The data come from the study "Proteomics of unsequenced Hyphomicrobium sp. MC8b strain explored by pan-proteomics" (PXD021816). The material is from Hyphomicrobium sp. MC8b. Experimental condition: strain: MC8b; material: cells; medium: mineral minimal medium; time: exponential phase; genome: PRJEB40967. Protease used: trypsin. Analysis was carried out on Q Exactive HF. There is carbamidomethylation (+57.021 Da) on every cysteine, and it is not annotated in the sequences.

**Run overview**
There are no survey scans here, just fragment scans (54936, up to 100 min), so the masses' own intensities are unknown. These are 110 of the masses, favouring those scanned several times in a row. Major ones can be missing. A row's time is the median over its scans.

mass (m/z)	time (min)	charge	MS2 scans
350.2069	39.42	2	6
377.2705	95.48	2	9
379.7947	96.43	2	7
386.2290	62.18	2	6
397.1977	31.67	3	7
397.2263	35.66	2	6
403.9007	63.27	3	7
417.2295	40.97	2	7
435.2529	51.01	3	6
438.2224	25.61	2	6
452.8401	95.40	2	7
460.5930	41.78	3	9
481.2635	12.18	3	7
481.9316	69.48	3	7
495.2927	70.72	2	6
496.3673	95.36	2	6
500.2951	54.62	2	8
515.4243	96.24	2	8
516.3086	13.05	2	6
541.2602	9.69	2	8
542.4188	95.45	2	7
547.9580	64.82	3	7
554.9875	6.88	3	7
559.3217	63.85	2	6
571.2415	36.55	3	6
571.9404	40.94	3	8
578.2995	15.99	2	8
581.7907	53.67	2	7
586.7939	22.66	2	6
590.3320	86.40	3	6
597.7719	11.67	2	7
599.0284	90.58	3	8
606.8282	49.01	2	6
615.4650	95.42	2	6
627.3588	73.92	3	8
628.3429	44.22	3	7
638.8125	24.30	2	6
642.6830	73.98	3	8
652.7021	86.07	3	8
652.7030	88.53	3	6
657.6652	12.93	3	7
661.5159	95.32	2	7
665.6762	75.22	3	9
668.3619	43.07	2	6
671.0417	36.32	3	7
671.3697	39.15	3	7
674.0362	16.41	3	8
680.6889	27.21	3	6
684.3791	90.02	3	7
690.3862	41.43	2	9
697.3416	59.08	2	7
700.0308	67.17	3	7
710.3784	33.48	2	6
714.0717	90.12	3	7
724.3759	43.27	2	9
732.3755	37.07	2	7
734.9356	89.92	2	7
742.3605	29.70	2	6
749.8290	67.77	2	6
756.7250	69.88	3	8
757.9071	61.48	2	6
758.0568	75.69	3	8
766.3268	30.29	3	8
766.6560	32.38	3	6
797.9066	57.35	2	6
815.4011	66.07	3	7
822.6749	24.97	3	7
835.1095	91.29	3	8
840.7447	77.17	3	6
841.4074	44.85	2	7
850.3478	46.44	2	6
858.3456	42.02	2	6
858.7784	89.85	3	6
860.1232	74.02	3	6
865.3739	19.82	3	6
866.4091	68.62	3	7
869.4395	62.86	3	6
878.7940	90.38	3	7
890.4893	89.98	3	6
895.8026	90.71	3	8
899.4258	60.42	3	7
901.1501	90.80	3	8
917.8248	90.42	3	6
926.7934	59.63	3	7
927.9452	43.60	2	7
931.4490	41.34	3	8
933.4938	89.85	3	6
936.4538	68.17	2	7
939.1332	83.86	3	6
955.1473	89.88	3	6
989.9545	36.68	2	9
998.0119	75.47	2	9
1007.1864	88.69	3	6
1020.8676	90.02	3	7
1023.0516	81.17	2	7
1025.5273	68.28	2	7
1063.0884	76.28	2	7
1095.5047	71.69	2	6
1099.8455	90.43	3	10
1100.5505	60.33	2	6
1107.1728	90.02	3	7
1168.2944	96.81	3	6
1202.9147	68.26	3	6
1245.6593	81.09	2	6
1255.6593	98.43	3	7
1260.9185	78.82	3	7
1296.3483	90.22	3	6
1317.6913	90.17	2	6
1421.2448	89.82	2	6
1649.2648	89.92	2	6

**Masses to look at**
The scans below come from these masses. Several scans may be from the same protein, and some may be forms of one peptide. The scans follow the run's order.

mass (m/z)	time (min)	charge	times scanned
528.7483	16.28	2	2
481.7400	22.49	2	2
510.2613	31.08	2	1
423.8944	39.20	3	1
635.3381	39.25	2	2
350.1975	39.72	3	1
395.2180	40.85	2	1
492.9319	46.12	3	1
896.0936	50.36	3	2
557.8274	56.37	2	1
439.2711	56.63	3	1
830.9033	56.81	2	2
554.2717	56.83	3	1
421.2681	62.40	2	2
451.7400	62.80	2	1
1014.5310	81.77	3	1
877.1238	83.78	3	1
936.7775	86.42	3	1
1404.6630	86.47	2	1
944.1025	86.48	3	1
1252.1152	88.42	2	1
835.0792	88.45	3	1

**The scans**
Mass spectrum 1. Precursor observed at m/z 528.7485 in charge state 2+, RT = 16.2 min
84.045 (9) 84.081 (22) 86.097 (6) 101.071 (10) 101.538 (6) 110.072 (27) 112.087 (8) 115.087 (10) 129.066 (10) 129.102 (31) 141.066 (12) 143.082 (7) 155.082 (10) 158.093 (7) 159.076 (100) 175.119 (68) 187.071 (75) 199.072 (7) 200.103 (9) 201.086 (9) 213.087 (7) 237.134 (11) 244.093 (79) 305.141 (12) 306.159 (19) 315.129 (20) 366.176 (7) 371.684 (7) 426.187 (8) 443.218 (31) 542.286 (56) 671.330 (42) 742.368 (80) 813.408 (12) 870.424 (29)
Proposed sequence: DAGAAEVHMR
Confidence: 99%
Labelled peaks:
- 175.119: y1
- 306.159: y2
- 443.218: y3
- 542.286: y4
- 671.330: y5
- 742.368: y6
- 371.684: y6++
- 813.408: y7
- 870.424: y8
- 187.071: b2
- 244.093: b3
- 315.129: b4
- 158.093: y1-NH3
- 426.187: y3-NH3
- 159.076: a2
- 101.071: int AG-CO
- 115.087: int AA-CO
- 129.066: int AG
- 143.082: int AA
- 200.103: int AGA
- 201.086: int AE
- 237.134: int VH
- 366.176: int EVH
- 84.045: Imm-E-H2O
- 110.072: Imm-H
- 112.087: Imm-R-NH3

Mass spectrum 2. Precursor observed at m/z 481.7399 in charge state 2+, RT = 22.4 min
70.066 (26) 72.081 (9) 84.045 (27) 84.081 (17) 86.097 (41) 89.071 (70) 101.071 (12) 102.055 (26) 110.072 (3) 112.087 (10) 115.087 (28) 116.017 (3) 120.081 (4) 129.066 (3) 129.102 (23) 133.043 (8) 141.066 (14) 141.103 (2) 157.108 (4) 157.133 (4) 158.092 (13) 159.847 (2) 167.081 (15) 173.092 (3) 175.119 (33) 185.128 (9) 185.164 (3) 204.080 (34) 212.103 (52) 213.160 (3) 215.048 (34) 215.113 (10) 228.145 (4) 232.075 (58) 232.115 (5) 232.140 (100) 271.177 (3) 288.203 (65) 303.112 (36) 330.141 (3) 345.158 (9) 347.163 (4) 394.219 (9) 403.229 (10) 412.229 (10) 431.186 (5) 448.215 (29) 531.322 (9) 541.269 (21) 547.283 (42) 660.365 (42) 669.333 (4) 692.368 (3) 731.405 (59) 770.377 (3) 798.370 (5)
Proposed sequence: ACALVTDGR
Confidence: 99%
Labelled peaks:
- 175.119: y1
- 232.140: y2
- 347.163: y3
- 448.215: y4
- 547.283: y5
- 660.365: y6
- 731.405: y7
- 232.075: b2
- 303.112: b3
- 157.108: y1-H2O
- 158.092: y1-NH3
- 215.113: y2-NH3
- 330.141: y3-NH3
- 431.186: y4-NH3
- 204.080: a2
- 157.133: int AL-CO
- 185.128: int AL
- 185.164: int LV-CO
- 213.160: int LV
- 345.158: int CAL
- 72.081: Imm-V
- 86.097: Imm-L/I
- 112.087: Imm-R-NH3
- 133.043: Imm-C(cam)

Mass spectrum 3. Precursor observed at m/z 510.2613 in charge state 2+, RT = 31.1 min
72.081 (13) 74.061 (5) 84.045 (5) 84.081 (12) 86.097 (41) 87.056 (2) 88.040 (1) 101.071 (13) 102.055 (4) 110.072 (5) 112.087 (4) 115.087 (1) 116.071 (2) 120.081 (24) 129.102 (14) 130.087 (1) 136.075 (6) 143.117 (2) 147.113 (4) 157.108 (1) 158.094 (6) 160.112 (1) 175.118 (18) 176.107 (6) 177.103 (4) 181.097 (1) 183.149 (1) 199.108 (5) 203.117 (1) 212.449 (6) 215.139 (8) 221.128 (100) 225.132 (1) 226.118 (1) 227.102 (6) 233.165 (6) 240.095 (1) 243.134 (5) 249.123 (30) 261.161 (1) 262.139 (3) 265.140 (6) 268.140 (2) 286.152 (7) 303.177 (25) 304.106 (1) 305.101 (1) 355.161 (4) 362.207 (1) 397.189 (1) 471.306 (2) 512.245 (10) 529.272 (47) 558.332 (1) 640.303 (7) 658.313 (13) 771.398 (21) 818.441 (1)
Proposed sequence: TFIEPEQR
Confidence: 99%
Labelled peaks:
- 175.118: y1
- 303.177: y2
- 529.272: y4
- 265.140: y4++
- 658.313: y5
- 771.398: y6
- 249.123: b2
- 362.207: b3
- 157.108: y1-H2O
- 158.094: y1-NH3
- 286.152: y2-NH3
- 512.245: y4-NH3
- 640.303: y5-H2O
- 74.061: a1
- 221.128: a2
- 199.108: int EP-CO
- 215.139: int IE-CO
- 227.102: int EP
- 233.165: int FI-CO
- 243.134: int IE
- 261.161: int FI
- 355.161: int PEQ
- 84.045: Imm-E-H2O
- 86.097: Imm-L/I
- 101.071: Imm-Q
- 102.055: Imm-E
- 112.087: Imm-R-NH3
- 120.081: Imm-F

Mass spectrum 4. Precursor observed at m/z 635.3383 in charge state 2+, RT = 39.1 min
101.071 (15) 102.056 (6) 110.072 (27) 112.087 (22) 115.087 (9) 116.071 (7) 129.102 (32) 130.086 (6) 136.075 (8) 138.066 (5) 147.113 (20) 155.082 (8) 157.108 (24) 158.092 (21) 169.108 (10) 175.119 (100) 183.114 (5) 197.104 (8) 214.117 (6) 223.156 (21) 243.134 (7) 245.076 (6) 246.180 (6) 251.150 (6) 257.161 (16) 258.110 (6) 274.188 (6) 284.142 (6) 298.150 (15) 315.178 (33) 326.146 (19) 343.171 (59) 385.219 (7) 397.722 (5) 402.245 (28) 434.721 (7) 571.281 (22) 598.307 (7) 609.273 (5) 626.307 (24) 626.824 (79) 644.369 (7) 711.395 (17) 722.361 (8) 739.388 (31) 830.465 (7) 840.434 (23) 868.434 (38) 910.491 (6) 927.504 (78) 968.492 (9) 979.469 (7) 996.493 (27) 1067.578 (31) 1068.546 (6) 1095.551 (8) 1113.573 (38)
Proposed sequence: RGEPWLEQVR
Confidence: 99%
Labelled peaks:
- 175.119: y1
- 274.188: y2
- 402.245: y3
- 644.369: y5
- 830.465: y6
- 927.504: y7
- 1113.573: y9
- 343.171: b3
- 626.307: b5
- 739.388: b6
- 868.434: b7
- 434.721: b7++
- 996.493: b8
- 1095.551: b9
- 157.108: y1-H2O
- 158.092: y1-NH3
- 257.161: y2-NH3
- 385.219: y3-NH3
- 910.491: y7-NH3
- 197.104: b2-NH3
- 326.146: b3-NH3
- 609.273: b5-NH3
- 722.361: b6-NH3
- 979.469: b8-NH3
- 315.178: a3
- 598.307: a5
- 711.395: a6
- 840.434: a7
- 968.492: a8
- 626.824: prec-NH3++
- 243.134: int LE
- 258.110: int EQ
- 284.142: int PW
- 101.071: Imm-Q
- 102.056: Imm-E
- 112.087: Imm-R-NH3

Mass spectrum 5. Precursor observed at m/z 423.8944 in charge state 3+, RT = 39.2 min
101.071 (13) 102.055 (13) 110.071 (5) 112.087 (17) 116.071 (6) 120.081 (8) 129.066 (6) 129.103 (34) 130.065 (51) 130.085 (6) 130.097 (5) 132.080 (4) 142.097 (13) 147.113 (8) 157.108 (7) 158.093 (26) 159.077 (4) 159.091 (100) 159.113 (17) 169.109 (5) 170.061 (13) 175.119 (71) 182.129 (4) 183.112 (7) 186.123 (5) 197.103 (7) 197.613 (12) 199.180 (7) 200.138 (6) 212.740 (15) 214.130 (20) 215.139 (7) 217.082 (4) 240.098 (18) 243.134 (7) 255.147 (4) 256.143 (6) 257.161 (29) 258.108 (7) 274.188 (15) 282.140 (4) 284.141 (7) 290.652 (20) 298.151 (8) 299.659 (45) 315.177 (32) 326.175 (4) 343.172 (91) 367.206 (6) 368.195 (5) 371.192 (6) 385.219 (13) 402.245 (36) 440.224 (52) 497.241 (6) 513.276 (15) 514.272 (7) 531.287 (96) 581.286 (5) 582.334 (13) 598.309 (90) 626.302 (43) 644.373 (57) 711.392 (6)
The same neutral mass as scan 4, at another charge and at about the same time. The peaks in common include scan 4's b3, b5, y1, y2, y3 and y5.
Proposed sequence: RGEPWLEQVR
Confidence: 99%
Labelled peaks:
- 175.119: y1
- 274.188: y2
- 402.245: y3
- 531.287: y4
- 644.373: y5
- 214.130: b2
- 343.172: b3
- 440.224: b4
- 626.302: b5
- 157.108: y1-H2O
- 158.093: y1-NH3
- 257.161: y2-NH3
- 385.219: y3-NH3
- 513.276: y4-H2O
- 197.103: b2-NH3
- 315.177: a3
- 598.309: a5
- 215.139: int LE-CO
- 240.098: int EQ-H2O
- 243.134: int LE
- 256.143: int PW-CO
- 258.108: int EQ
- 284.141: int PW
- 371.192: int LEQ
- 101.071: Imm-Q
- 102.055: Imm-E
- 112.087: Imm-R-NH3
- 159.091: Imm-W

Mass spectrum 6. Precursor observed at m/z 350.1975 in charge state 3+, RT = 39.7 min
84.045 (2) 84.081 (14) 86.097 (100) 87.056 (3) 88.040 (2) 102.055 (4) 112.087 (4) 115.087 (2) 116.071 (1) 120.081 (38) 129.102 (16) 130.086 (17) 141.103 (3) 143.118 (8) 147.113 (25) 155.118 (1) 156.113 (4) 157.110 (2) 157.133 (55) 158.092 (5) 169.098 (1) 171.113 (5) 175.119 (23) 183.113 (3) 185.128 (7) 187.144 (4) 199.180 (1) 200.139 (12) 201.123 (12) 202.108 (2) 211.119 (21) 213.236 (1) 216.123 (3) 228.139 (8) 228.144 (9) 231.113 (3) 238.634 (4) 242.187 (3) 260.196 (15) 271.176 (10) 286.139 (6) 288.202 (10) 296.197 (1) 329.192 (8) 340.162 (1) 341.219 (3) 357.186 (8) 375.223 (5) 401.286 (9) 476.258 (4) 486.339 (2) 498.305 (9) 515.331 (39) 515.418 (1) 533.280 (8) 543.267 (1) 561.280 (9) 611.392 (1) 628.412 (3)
Proposed sequence: AREFGLDIK
Confidence: 99%
Labelled peaks:
- 147.113: y1
- 260.196: y2
- 375.223: y3
- 228.144: b2
- 357.186: b3
- 561.280: b5
- 129.102: y1-H2O
- 130.086: y1-NH3
- 242.187: y2-H2O
- 211.119: b2-NH3
- 340.162: b3-NH3
- 543.267: b5-H2O
- 329.192: a3
- 533.280: a5
- 143.118: int GL-CO
- 171.113: int GL
- 286.139: int GLD
- 84.045: Imm-E-H2O
- 84.081: Imm-K-NH3
- 86.097: Imm-L/I
- 88.040: Imm-D
- 102.055: Imm-E
- 112.087: Imm-R-NH3
- 120.081: Imm-F

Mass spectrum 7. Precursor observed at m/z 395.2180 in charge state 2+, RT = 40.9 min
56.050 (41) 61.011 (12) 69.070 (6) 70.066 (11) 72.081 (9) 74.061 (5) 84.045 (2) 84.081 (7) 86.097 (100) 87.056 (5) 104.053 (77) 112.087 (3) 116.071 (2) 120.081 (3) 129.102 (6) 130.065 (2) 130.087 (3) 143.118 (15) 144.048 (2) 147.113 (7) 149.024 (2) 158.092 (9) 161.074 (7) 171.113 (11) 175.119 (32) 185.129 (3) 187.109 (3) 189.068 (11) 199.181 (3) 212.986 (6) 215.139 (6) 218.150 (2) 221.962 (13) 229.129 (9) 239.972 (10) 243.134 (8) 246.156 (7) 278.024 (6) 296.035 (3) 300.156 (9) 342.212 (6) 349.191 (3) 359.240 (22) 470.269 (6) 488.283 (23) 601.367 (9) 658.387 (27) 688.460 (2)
Proposed sequence: MGIELAR
Confidence: 99%
Labelled peaks:
- 175.119: y1
- 246.156: y2
- 359.240: y3
- 488.283: y4
- 601.367: y5
- 658.387: y6
- 189.068: b2
- 158.092: y1-NH3
- 229.129: y2-NH3
- 342.212: y3-NH3
- 470.269: y4-H2O
- 161.074: a2
- 143.118: int GI-CO
- 171.113: int GI
- 185.129: int LA
- 215.139: int IE-CO
- 243.134: int IE
- 300.156: int GIE
- 84.045: Imm-E-H2O
- 86.097: Imm-L/I
- 104.053: Imm-M
- 112.087: Imm-R-NH3

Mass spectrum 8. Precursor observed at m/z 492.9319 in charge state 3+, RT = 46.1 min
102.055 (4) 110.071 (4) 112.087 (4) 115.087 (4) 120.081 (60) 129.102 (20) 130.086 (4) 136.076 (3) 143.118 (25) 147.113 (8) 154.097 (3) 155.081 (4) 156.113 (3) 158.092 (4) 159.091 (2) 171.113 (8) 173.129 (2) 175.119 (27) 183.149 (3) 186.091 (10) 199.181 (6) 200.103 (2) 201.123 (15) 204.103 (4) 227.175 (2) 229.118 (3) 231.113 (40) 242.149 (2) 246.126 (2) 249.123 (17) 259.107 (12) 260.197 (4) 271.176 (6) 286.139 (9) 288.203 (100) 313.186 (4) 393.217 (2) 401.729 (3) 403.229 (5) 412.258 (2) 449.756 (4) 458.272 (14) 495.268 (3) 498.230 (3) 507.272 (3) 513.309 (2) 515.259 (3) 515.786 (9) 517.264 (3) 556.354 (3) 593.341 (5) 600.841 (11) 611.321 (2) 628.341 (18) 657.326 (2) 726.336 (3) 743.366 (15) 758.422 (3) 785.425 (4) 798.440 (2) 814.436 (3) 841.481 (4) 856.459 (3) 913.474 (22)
Proposed sequence: EFGLDIKRDDLR
Confidence: 95%
Labelled peaks:
- 175.119: y1
- 288.203: y2
- 403.229: y3
- 401.729: y6++
- 458.272: y7++
- 515.786: y8++
- 600.841: y10++
- 158.092: y1-NH3
- 271.176: y2-NH3
- 449.756: y7-NH3++
- 507.272: y8-NH3++
- 259.107: b2-H2O
- 657.326: b6-H2O
- 785.425: b7-H2O
- 393.217: b7-H2O++
- 102.055: a1
- 249.123: a2
- 143.118: int GL-CO
- 171.113: int GL
- 201.123: int LD-CO
- 229.118: int LD
- 286.139: int GLD
- 515.259: int KRDD
- 112.087: Imm-R-NH3
- 120.081: Imm-F

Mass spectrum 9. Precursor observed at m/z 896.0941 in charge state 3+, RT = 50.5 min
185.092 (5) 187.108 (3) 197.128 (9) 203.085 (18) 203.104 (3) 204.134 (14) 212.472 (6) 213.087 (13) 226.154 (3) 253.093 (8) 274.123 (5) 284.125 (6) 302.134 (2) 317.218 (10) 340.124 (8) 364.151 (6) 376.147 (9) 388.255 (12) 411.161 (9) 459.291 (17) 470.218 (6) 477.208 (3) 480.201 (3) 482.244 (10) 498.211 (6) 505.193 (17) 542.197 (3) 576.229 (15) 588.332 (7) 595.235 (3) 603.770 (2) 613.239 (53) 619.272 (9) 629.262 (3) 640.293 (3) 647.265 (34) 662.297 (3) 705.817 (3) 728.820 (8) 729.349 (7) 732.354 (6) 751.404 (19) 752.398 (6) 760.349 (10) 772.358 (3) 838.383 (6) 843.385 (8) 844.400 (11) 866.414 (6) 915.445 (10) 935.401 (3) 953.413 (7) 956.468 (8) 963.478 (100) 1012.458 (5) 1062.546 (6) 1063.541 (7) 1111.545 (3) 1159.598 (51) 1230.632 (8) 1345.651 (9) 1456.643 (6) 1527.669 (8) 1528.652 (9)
Proposed sequence: no peptide assigned

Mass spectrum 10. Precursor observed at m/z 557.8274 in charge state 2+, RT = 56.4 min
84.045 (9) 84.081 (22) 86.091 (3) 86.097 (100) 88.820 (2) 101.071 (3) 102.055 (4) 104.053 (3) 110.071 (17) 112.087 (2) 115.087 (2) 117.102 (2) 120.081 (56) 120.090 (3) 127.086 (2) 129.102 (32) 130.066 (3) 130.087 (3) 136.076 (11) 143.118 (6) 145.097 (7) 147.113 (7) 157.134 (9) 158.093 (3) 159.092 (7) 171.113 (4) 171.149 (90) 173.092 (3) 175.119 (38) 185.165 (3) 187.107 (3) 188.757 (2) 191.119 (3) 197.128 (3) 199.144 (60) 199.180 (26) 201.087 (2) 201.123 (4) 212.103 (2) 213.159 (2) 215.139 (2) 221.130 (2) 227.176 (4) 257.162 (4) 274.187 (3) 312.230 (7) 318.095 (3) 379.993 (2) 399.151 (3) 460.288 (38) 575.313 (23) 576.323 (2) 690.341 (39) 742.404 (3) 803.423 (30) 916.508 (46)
Proposed sequence: VVLIDDSVVR
Confidence: 99%
Labelled peaks:
- 175.119: y1
- 274.187: y2
- 460.288: y4
- 575.313: y5
- 690.341: y6
- 803.423: y7
- 916.508: y8
- 199.144: b2
- 312.230: b3
- 742.404: b7
- 158.093: y1-NH3
- 257.162: y2-NH3
- 171.149: a2
- 185.165: int VL-CO
- 187.107: int SV
- 199.180: int LI-CO
- 213.159: int VL
- 227.176: int LI
- 318.095: int DDS
- 86.097: Imm-L/I
- 112.087: Imm-R-NH3

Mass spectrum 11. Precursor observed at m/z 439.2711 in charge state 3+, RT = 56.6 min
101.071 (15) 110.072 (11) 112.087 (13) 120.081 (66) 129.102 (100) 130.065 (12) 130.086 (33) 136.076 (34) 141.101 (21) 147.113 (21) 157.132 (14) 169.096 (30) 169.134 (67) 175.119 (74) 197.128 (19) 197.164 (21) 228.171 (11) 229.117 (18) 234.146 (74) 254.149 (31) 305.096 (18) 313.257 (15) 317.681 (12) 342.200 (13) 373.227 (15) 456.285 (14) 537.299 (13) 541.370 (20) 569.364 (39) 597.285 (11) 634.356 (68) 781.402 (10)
Proposed sequence: KVVEILPVGFSK
Confidence: 99%
Labelled peaks:
- 147.113: y1
- 234.146: y2
- 537.299: y5
- 634.356: y6
- 317.681: y6++
- 228.171: b2
- 456.285: b4
- 569.364: b5
- 129.102: y1-H2O
- 130.086: y1-NH3
- 541.370: a5
- 254.149: int PVG
- 342.200: int VEI
- 120.081: Imm-F

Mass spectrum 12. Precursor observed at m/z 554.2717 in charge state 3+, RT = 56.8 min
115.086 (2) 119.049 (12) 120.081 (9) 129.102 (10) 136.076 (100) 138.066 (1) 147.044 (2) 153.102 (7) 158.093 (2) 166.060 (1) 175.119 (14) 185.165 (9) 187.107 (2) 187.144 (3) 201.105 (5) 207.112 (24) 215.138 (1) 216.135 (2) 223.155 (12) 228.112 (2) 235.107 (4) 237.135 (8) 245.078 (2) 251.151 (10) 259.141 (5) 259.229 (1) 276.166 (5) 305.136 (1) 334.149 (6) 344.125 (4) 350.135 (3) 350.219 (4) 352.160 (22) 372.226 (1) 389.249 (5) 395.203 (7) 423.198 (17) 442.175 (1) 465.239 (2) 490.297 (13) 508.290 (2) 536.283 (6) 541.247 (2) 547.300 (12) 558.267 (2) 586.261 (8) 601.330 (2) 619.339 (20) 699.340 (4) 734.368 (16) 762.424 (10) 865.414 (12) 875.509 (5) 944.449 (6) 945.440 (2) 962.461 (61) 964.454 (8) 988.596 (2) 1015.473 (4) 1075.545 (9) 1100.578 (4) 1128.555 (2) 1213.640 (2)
Proposed sequence: YADVHLPMDETLTR
Confidence: 99%
Labelled peaks:
- 175.119: y1
- 276.166: y2
- 389.249: y3
- 490.297: y4
- 619.339: y5
- 734.368: y6
- 865.414: y7
- 962.461: y8
- 1075.545: y9
- 235.107: b2
- 350.135: b3
- 586.261: b5
- 699.340: b6
- 158.093: y1-NH3
- 259.141: y2-NH3
- 372.226: y3-NH3
- 601.330: y5-H2O
- 944.449: y8-H2O
- 945.440: y8-NH3
- 207.112: a2
- 558.267: a5
- 187.144: int TL-CO
- 215.138: int TL
- 223.155: int HL-CO
- 237.135: int VH
- 245.078: int DE
- 251.151: int HL
- 344.125: int PMD
- 350.219: int VHL
- 352.160: int DVH
- 423.198: int ADVH
- 136.076: Imm-Y

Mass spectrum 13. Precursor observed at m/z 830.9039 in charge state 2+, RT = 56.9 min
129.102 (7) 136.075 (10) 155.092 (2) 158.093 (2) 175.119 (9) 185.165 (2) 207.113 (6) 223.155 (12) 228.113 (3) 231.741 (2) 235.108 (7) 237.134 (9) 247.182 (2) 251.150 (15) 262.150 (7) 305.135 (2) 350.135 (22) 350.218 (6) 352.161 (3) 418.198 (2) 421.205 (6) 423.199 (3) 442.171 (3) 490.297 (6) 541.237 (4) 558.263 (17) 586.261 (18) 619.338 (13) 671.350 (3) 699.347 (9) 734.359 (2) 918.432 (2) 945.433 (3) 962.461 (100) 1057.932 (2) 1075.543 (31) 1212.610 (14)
The same neutral mass as scan 12, in a different charge state and at about the same time. Recurring here: scan 12's b3, b5, b6, y1, y4, y5, y8 and y9.
Proposed sequence: YADVHLPMDETLTR
Confidence: 99%
Labelled peaks:
- 175.119: y1
- 490.297: y4
- 619.338: y5
- 962.461: y8
- 1075.543: y9
- 1212.610: y10
- 235.108: b2
- 350.135: b3
- 586.261: b5
- 699.347: b6
- 158.093: y1-NH3
- 945.433: y8-NH3
- 207.113: a2
- 558.263: a5
- 671.350: a6
- 223.155: int HL-CO
- 237.134: int VH
- 251.150: int HL
- 350.218: int VHL
- 352.161: int DVH
- 423.199: int ADVH
- 136.075: Imm-Y

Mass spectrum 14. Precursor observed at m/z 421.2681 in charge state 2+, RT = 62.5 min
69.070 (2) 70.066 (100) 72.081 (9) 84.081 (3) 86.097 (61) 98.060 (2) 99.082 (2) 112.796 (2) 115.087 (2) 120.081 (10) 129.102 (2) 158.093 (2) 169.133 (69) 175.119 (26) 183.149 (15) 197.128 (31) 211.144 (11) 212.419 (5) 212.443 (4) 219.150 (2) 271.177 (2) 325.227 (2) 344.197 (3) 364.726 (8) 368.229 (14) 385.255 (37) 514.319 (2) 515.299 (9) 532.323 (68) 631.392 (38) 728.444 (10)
Proposed sequence: IPVFPLR
Confidence: 98%
Labelled peaks:
- 175.119: y1
- 385.255: y3
- 532.323: y4
- 631.392: y5
- 728.444: y6
- 364.726: y6++
- 211.144: b2
- 158.093: y1-NH3
- 271.177: y2-NH3
- 368.229: y3-NH3
- 515.299: y4-NH3
- 183.149: a2
- 169.133: int PV-CO
- 197.128: int PV
- 344.197: int PVF
- 70.066: Imm-P
- 72.081: Imm-V
- 86.097: Imm-L/I
- 120.081: Imm-F

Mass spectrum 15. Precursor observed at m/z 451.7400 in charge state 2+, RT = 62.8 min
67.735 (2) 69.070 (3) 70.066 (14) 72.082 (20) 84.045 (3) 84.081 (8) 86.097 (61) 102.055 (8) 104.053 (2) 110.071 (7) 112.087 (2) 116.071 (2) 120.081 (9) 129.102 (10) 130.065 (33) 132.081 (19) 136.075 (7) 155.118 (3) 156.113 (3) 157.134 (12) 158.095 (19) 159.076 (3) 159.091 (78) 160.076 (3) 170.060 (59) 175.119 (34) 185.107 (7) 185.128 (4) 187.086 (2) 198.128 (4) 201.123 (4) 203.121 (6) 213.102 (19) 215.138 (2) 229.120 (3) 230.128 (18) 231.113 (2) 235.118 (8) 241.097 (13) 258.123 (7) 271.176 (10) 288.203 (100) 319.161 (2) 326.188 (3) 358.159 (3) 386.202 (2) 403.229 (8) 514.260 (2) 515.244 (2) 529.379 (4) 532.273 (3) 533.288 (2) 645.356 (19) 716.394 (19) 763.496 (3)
Proposed sequence: WALEDLR
Confidence: 99%
Labelled peaks:
- 175.119: y1
- 288.203: y2
- 403.229: y3
- 532.273: y4
- 645.356: y5
- 716.394: y6
- 258.123: b2
- 271.176: y2-NH3
- 386.202: y3-NH3
- 514.260: y4-H2O
- 515.244: y4-NH3
- 230.128: a2
- 157.134: int AL-CO
- 185.128: int AL
- 201.123: int DL-CO
- 229.120: int DL
- 358.159: int LED
- 84.045: Imm-E-H2O
- 86.097: Imm-L/I
- 102.055: Imm-E
- 112.087: Imm-R-NH3
- 159.091: Imm-W

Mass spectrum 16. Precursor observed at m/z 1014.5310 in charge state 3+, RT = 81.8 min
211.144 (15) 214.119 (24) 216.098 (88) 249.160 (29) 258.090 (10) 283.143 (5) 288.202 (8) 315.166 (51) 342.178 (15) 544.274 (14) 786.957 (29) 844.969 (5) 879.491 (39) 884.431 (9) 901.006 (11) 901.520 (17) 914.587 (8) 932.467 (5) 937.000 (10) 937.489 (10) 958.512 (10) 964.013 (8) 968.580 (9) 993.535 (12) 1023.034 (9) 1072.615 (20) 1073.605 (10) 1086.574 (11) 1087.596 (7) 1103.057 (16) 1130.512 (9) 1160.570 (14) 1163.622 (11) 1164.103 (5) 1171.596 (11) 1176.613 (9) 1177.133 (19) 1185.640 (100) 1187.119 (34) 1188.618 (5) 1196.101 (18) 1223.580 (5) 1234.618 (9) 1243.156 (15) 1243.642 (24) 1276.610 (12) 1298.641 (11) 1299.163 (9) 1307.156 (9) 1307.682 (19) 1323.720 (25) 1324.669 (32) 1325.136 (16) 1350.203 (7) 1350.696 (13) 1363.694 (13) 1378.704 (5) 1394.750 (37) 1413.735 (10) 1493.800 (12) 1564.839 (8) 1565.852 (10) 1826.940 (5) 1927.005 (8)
Proposed sequence: NVQPLFADIDTGGFAVAHNGNLTNALTLR as its M+2 isotope
Confidence: 90%
Labelled peaks:
- 288.202: y2
- 1072.615: y10
- 1323.720: y12
- 1394.750: y13
- 1493.800: y14
- 1564.839: y15
- 1927.005: y19
- 964.013: y19++
- 1413.735: y27++
- 214.119: b2
- 342.178: b3
- 1565.852: y15 isotope

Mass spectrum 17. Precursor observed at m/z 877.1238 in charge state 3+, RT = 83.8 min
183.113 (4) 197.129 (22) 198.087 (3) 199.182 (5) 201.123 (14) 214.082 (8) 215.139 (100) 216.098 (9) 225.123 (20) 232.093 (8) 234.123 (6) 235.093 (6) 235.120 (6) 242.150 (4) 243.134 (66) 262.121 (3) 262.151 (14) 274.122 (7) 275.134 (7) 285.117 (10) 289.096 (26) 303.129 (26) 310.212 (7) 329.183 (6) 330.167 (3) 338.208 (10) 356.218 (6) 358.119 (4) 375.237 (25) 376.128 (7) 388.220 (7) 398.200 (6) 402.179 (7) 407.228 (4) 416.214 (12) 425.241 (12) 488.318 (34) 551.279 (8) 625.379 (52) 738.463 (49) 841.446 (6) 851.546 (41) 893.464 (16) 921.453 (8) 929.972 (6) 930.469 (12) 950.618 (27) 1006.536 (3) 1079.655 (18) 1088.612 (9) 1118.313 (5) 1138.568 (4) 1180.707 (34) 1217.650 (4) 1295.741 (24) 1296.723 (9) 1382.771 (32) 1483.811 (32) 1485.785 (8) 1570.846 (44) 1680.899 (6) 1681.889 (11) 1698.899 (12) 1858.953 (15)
Proposed sequence: ELISSGAICQSTSDTEVILHLLSR
Confidence: 99%
Labelled peaks:
- 262.151: y2
- 375.237: y3
- 488.318: y4
- 625.379: y5
- 738.463: y6
- 851.546: y7
- 950.618: y8
- 1079.655: y9
- 1180.707: y10
- 1295.741: y11
- 1382.771: y12
- 1483.811: y13
- 1570.846: y14
- 1698.899: y15
- 1858.953: y16
- 929.972: y16++
- 243.134: b2
- 356.218: b3
- 1680.899: y15-H2O
- 1681.889: y15-NH3
- 841.446: y15-NH3++
- 921.453: y16-NH3++
- 225.123: b2-H2O
- 338.208: b3-H2O
- 425.241: b4-H2O
- 215.139: a2
- 183.113: int IS-H2O
- 198.087: int QS-H2O
- 201.123: int IS
- 214.082: int SSG-H2O
- 216.098: int QS
- 232.093: int SSG
- 242.150: int GAI
- 274.122: int IC
- 289.096: int CQ
- 303.129: int SSGA
- 329.183: int SGAI
- 330.167: int TEV
- 358.119: int CQS-H2O
- 376.128: int CQS
- 402.179: int ICQ
- 930.469: y16++ isotope

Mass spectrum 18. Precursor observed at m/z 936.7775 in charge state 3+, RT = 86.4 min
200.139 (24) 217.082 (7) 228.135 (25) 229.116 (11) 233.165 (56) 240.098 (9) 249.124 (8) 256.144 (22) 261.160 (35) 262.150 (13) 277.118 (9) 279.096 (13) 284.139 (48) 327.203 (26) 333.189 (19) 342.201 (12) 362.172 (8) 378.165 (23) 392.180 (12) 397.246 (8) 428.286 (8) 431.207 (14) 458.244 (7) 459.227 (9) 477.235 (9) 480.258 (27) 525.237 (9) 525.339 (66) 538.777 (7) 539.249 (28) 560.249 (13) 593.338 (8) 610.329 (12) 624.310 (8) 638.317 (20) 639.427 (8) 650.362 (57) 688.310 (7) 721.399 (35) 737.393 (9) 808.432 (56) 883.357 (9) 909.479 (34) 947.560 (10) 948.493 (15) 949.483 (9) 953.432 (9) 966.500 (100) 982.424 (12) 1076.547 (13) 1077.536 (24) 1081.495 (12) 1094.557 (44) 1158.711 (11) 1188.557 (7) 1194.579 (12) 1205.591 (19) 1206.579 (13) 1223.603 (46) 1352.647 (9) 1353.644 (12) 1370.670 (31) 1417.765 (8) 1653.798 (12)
Proposed sequence: FIYDVVSESDPWFEQGTSASLFAGR
Confidence: 99%
Labelled peaks:
- 650.362: y6
- 721.399: y7
- 808.432: y8
- 909.479: y9
- 966.500: y10
- 1094.557: y11
- 1223.603: y12
- 1370.670: y13
- 1653.798: y15
- 261.160: b2
- 539.249: b4
- 638.317: b5
- 737.393: b6
- 948.493: y10-H2O
- 1076.547: y11-H2O
- 1077.536: y11-NH3
- 538.777: y11-H2O++
- 1205.591: y12-H2O
- 1206.579: y12-NH3
- 1352.647: y13-H2O
- 1353.644: y13-NH3
- 233.165: a2
- 217.082: int SE
- 249.124: int FE-CO
- 256.144: int PW-CO
- 277.118: int FE
- 279.096: int YD
- 284.139: int PW
- 378.165: int YDV
- 392.180: int IYD
- 431.207: int PWF
- 477.235: int YDVV
- 560.249: int PWFE
- 688.310: int PWFEQ

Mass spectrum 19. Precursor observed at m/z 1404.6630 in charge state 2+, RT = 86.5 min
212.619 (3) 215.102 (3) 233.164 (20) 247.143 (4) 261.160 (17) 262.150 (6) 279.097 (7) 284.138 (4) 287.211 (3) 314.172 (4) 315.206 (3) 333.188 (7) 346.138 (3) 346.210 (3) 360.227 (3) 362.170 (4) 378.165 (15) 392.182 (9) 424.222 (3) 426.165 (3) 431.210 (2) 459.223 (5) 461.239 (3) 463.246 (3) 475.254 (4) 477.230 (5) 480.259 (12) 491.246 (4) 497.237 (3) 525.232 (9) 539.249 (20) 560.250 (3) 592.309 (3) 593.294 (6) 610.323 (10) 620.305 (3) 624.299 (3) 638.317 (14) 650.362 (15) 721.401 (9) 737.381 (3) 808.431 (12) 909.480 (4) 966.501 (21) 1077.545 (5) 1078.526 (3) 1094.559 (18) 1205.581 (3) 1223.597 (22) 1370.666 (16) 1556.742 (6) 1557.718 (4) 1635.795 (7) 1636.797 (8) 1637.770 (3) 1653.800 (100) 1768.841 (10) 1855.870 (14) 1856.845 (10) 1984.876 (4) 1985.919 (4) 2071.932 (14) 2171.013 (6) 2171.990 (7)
The same neutral mass as scan 18, at another charge and at about the same time. Shared peaks include scan 18's y7, y8, y9, y10, y11, y12, y13 and y15.
Proposed sequence: FIYDVVSESDPWFEQGTSASLFAGR
Confidence: 99%
Labelled peaks:
- 650.362: y6
- 721.401: y7
- 808.431: y8
- 909.480: y9
- 966.501: y10
- 1094.559: y11
- 1223.597: y12
- 1370.666: y13
- 1556.742: y14
- 1653.800: y15
- 1768.841: y16
- 1855.870: y17
- 2071.932: y19
- 2171.013: y20
- 261.160: b2
- 424.222: b3
- 539.249: b4
- 638.317: b5
- 737.381: b6
- 1077.545: y11-NH3
- 1205.581: y12-H2O
- 1635.795: y15-H2O
- 620.305: b5-H2O
- 233.164: a2
- 610.323: a5
- 215.102: int DV
- 279.097: int YD
- 284.138: int PW
- 314.172: int DVV
- 378.165: int YDV
- 392.182: int IYD
- 431.210: int PWF
- 491.246: int IYDV
- 560.250: int PWFE
- 1636.797: y15-H2O isotope

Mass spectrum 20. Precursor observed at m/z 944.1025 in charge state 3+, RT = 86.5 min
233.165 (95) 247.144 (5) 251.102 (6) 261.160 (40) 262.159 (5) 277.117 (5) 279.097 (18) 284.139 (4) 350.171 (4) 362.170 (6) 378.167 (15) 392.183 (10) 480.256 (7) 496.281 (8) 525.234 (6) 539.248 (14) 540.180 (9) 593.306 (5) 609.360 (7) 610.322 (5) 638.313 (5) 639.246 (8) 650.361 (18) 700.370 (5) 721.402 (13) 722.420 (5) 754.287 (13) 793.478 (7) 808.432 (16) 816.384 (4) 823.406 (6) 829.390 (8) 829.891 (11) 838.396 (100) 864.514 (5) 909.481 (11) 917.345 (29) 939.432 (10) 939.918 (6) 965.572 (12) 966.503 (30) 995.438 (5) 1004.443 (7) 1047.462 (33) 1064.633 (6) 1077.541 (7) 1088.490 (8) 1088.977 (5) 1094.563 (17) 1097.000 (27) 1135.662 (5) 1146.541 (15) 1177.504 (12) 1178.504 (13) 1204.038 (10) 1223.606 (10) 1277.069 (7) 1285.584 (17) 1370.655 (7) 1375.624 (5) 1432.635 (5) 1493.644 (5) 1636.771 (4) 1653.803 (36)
Compared with scan 19, this peptide measures about 21.97 Da heavier. Recurring here: that scan's y7, y8, y9, y10, y11, y12, y13 and y15.
Proposed sequence: FIYDVVSESDPWFEQGTSASLFAGR + a sodium ion in place of a proton (+21.982 Da) (site open)
Confidence: 90%
Labelled peaks:
- 650.361: y6
- 721.402: y7
- 808.432: y8
- 909.481: y9
- 966.503: y10
- 1094.563: y11
- 1223.606: y12
- 1370.655: y13
- 1653.803: y15
- 939.432: y17++
- 1047.462: y19++
- 1097.000: y20++
- 1146.541: y21++
- 1204.038: y22++
- 1285.584: y23++
- 261.160: b2
- 539.248: b4
- 638.313: b5
- 1177.504: b10
- 1077.541: y11-NH3
- 1636.771: y15-NH3
- 995.438: y18-NH3++
- 1088.490: y20-NH3++
- 1277.069: y23-NH3++
- 233.165: a2
- 610.322: a5
- 251.102: int YD-CO
- 277.117: int FE
- 279.097: int YD
- 284.139: int PW
- 378.167: int YDV
- 392.183: int IYD
- 1178.504: b10 isotope

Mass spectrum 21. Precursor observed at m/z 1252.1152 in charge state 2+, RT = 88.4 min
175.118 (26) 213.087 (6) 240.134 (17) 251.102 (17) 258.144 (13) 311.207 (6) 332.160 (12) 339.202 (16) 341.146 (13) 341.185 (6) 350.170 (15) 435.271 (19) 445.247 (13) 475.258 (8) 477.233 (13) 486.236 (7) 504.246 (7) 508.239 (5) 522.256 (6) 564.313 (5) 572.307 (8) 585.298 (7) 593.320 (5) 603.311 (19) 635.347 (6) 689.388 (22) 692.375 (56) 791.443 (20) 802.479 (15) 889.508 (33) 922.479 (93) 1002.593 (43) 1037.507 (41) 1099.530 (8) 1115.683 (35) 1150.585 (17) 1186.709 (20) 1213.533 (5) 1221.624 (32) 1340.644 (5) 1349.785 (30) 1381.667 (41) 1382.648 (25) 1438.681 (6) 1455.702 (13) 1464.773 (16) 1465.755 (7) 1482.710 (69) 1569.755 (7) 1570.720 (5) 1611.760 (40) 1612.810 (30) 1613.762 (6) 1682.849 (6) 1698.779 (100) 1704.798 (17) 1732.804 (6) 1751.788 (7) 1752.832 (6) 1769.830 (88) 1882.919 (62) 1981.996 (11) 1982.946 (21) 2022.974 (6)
Proposed sequence: LGTSYVLASETCALDMVGAEFLR
Confidence: 98%
Labelled peaks:
- 175.118: y1
- 435.271: y3
- 564.313: y4
- 635.347: y5
- 692.375: y6
- 791.443: y7
- 922.479: y8
- 1037.507: y9
- 1150.585: y10
- 1221.624: y11
- 1381.667: y12
- 1482.710: y13
- 1611.760: y14
- 1698.779: y15
- 1769.830: y16
- 1882.919: y17
- 1981.996: y18
- 522.256: b5
- 1751.788: y16-H2O
- 341.185: b4-H2O
- 504.246: b5-H2O
- 603.311: b6-H2O
- 251.102: int SY
- 332.160: int SYV-H2O
- 350.170: int SYV

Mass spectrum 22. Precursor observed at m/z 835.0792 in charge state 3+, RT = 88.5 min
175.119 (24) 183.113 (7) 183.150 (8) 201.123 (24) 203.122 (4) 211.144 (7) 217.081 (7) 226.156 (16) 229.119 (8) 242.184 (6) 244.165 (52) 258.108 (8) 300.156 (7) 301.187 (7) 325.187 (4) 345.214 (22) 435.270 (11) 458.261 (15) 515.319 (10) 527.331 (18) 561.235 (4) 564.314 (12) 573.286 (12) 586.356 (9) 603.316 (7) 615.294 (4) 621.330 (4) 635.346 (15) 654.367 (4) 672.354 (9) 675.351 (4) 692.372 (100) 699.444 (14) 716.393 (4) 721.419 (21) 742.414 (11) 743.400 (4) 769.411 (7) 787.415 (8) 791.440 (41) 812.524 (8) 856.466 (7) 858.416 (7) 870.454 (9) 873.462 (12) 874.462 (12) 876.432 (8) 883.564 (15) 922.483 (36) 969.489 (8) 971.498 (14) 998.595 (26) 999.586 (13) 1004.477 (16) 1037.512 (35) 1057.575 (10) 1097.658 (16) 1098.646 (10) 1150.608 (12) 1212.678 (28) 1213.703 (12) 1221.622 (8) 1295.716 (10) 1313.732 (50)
Same neutral mass as scan 21, in a different charge state and at about the same time. Recurring here: scan 21's y4, y5, y6, y7, y8, y9, y10 and y11.
Proposed sequence: LGTSYVLASETCALDMVGAEFLR
Confidence: 98%
Labelled peaks:
- 175.119: y1
- 435.270: y3
- 564.314: y4
- 635.346: y5
- 692.372: y6
- 791.440: y7
- 922.483: y8
- 1037.512: y9
- 1150.608: y10
- 1221.622: y11
- 621.330: b6
- 675.351: y6-NH3
- 603.316: b6-H2O
- 716.393: b7-H2O
- 874.462: b9-H2O
- 244.165: a3
- 258.108: int GAE
- 300.156: int ALD

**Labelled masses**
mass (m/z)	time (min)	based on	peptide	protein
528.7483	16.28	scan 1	DAGAAEVHMR	purF
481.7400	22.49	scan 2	ACALVTDGR	-
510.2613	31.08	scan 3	TFIEPEQR	purF
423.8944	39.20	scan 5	RGEPWLEQVR	-
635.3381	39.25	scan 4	RGEPWLEQVR	-
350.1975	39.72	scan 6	AREFGLDIK	NYN domain-containing protein (A0A1I7NQB1)
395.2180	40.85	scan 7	MGIELAR	purF
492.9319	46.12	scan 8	EFGLDIKRDDLR	NYN domain-containing protein (A0A1I7NQB1)
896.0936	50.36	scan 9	unlabelled	-
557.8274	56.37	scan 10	VVLIDDSVVR	purF
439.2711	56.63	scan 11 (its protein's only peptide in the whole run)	KVVEILPVGFSK	Trehalose 6-phosphate phosphatase (N0BBV3) (rests on one peptide)
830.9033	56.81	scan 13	YADVHLPMDETLTR	hisB
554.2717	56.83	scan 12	YADVHLPMDETLTR	hisB
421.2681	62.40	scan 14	IPVFPLR	Lon N-terminal domain-containing protein (A0A1I7NTU1)
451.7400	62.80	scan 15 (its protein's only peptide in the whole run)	WALEDLR	mtnA (rests on one peptide)
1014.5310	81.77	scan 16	NVQPLFADIDTGGFAVAHNGNLTNALTLR as its M+2 isotope	purF
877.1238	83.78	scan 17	ELISSGAICQSTSDTEVILHLLSR	purF
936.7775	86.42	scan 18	FIYDVVSESDPWFEQGTSASLFAGR	NYN domain-containing protein (A0A1I7NQB1)
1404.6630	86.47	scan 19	FIYDVVSESDPWFEQGTSASLFAGR	NYN domain-containing protein (A0A1I7NQB1)
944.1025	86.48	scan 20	FIYDVVSESDPWFEQGTSASLFAGR + a sodium ion in place of a proton (+21.982 Da) (site open)	NYN domain-containing protein (A0A1I7NQB1)
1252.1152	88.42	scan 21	LGTSYVLASETCALDMVGAEFLR	purF
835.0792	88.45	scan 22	LGTSYVLASETCALDMVGAEFLR	purF

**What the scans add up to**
- Scans 1, 3, 7, 10, 16, 17, 21 and 22: 7 peptides of Amidophosphoribosyltransferase (purF, A0A1I7NWA4, Hyphomicrobium facile). These scans cover residues 110-138, 140-163, 211-233, 288-294, 338-345, 367-376 and 389-398 of its 495 residues.
- Scans 6, 8, 18, 19 and 20: 3 peptides of NYN domain-containing protein (SAMN04488557_2760, A0A1I7NQB1, Hyphomicrobium facile). These scans cover residues 512-550 of its 670 residues.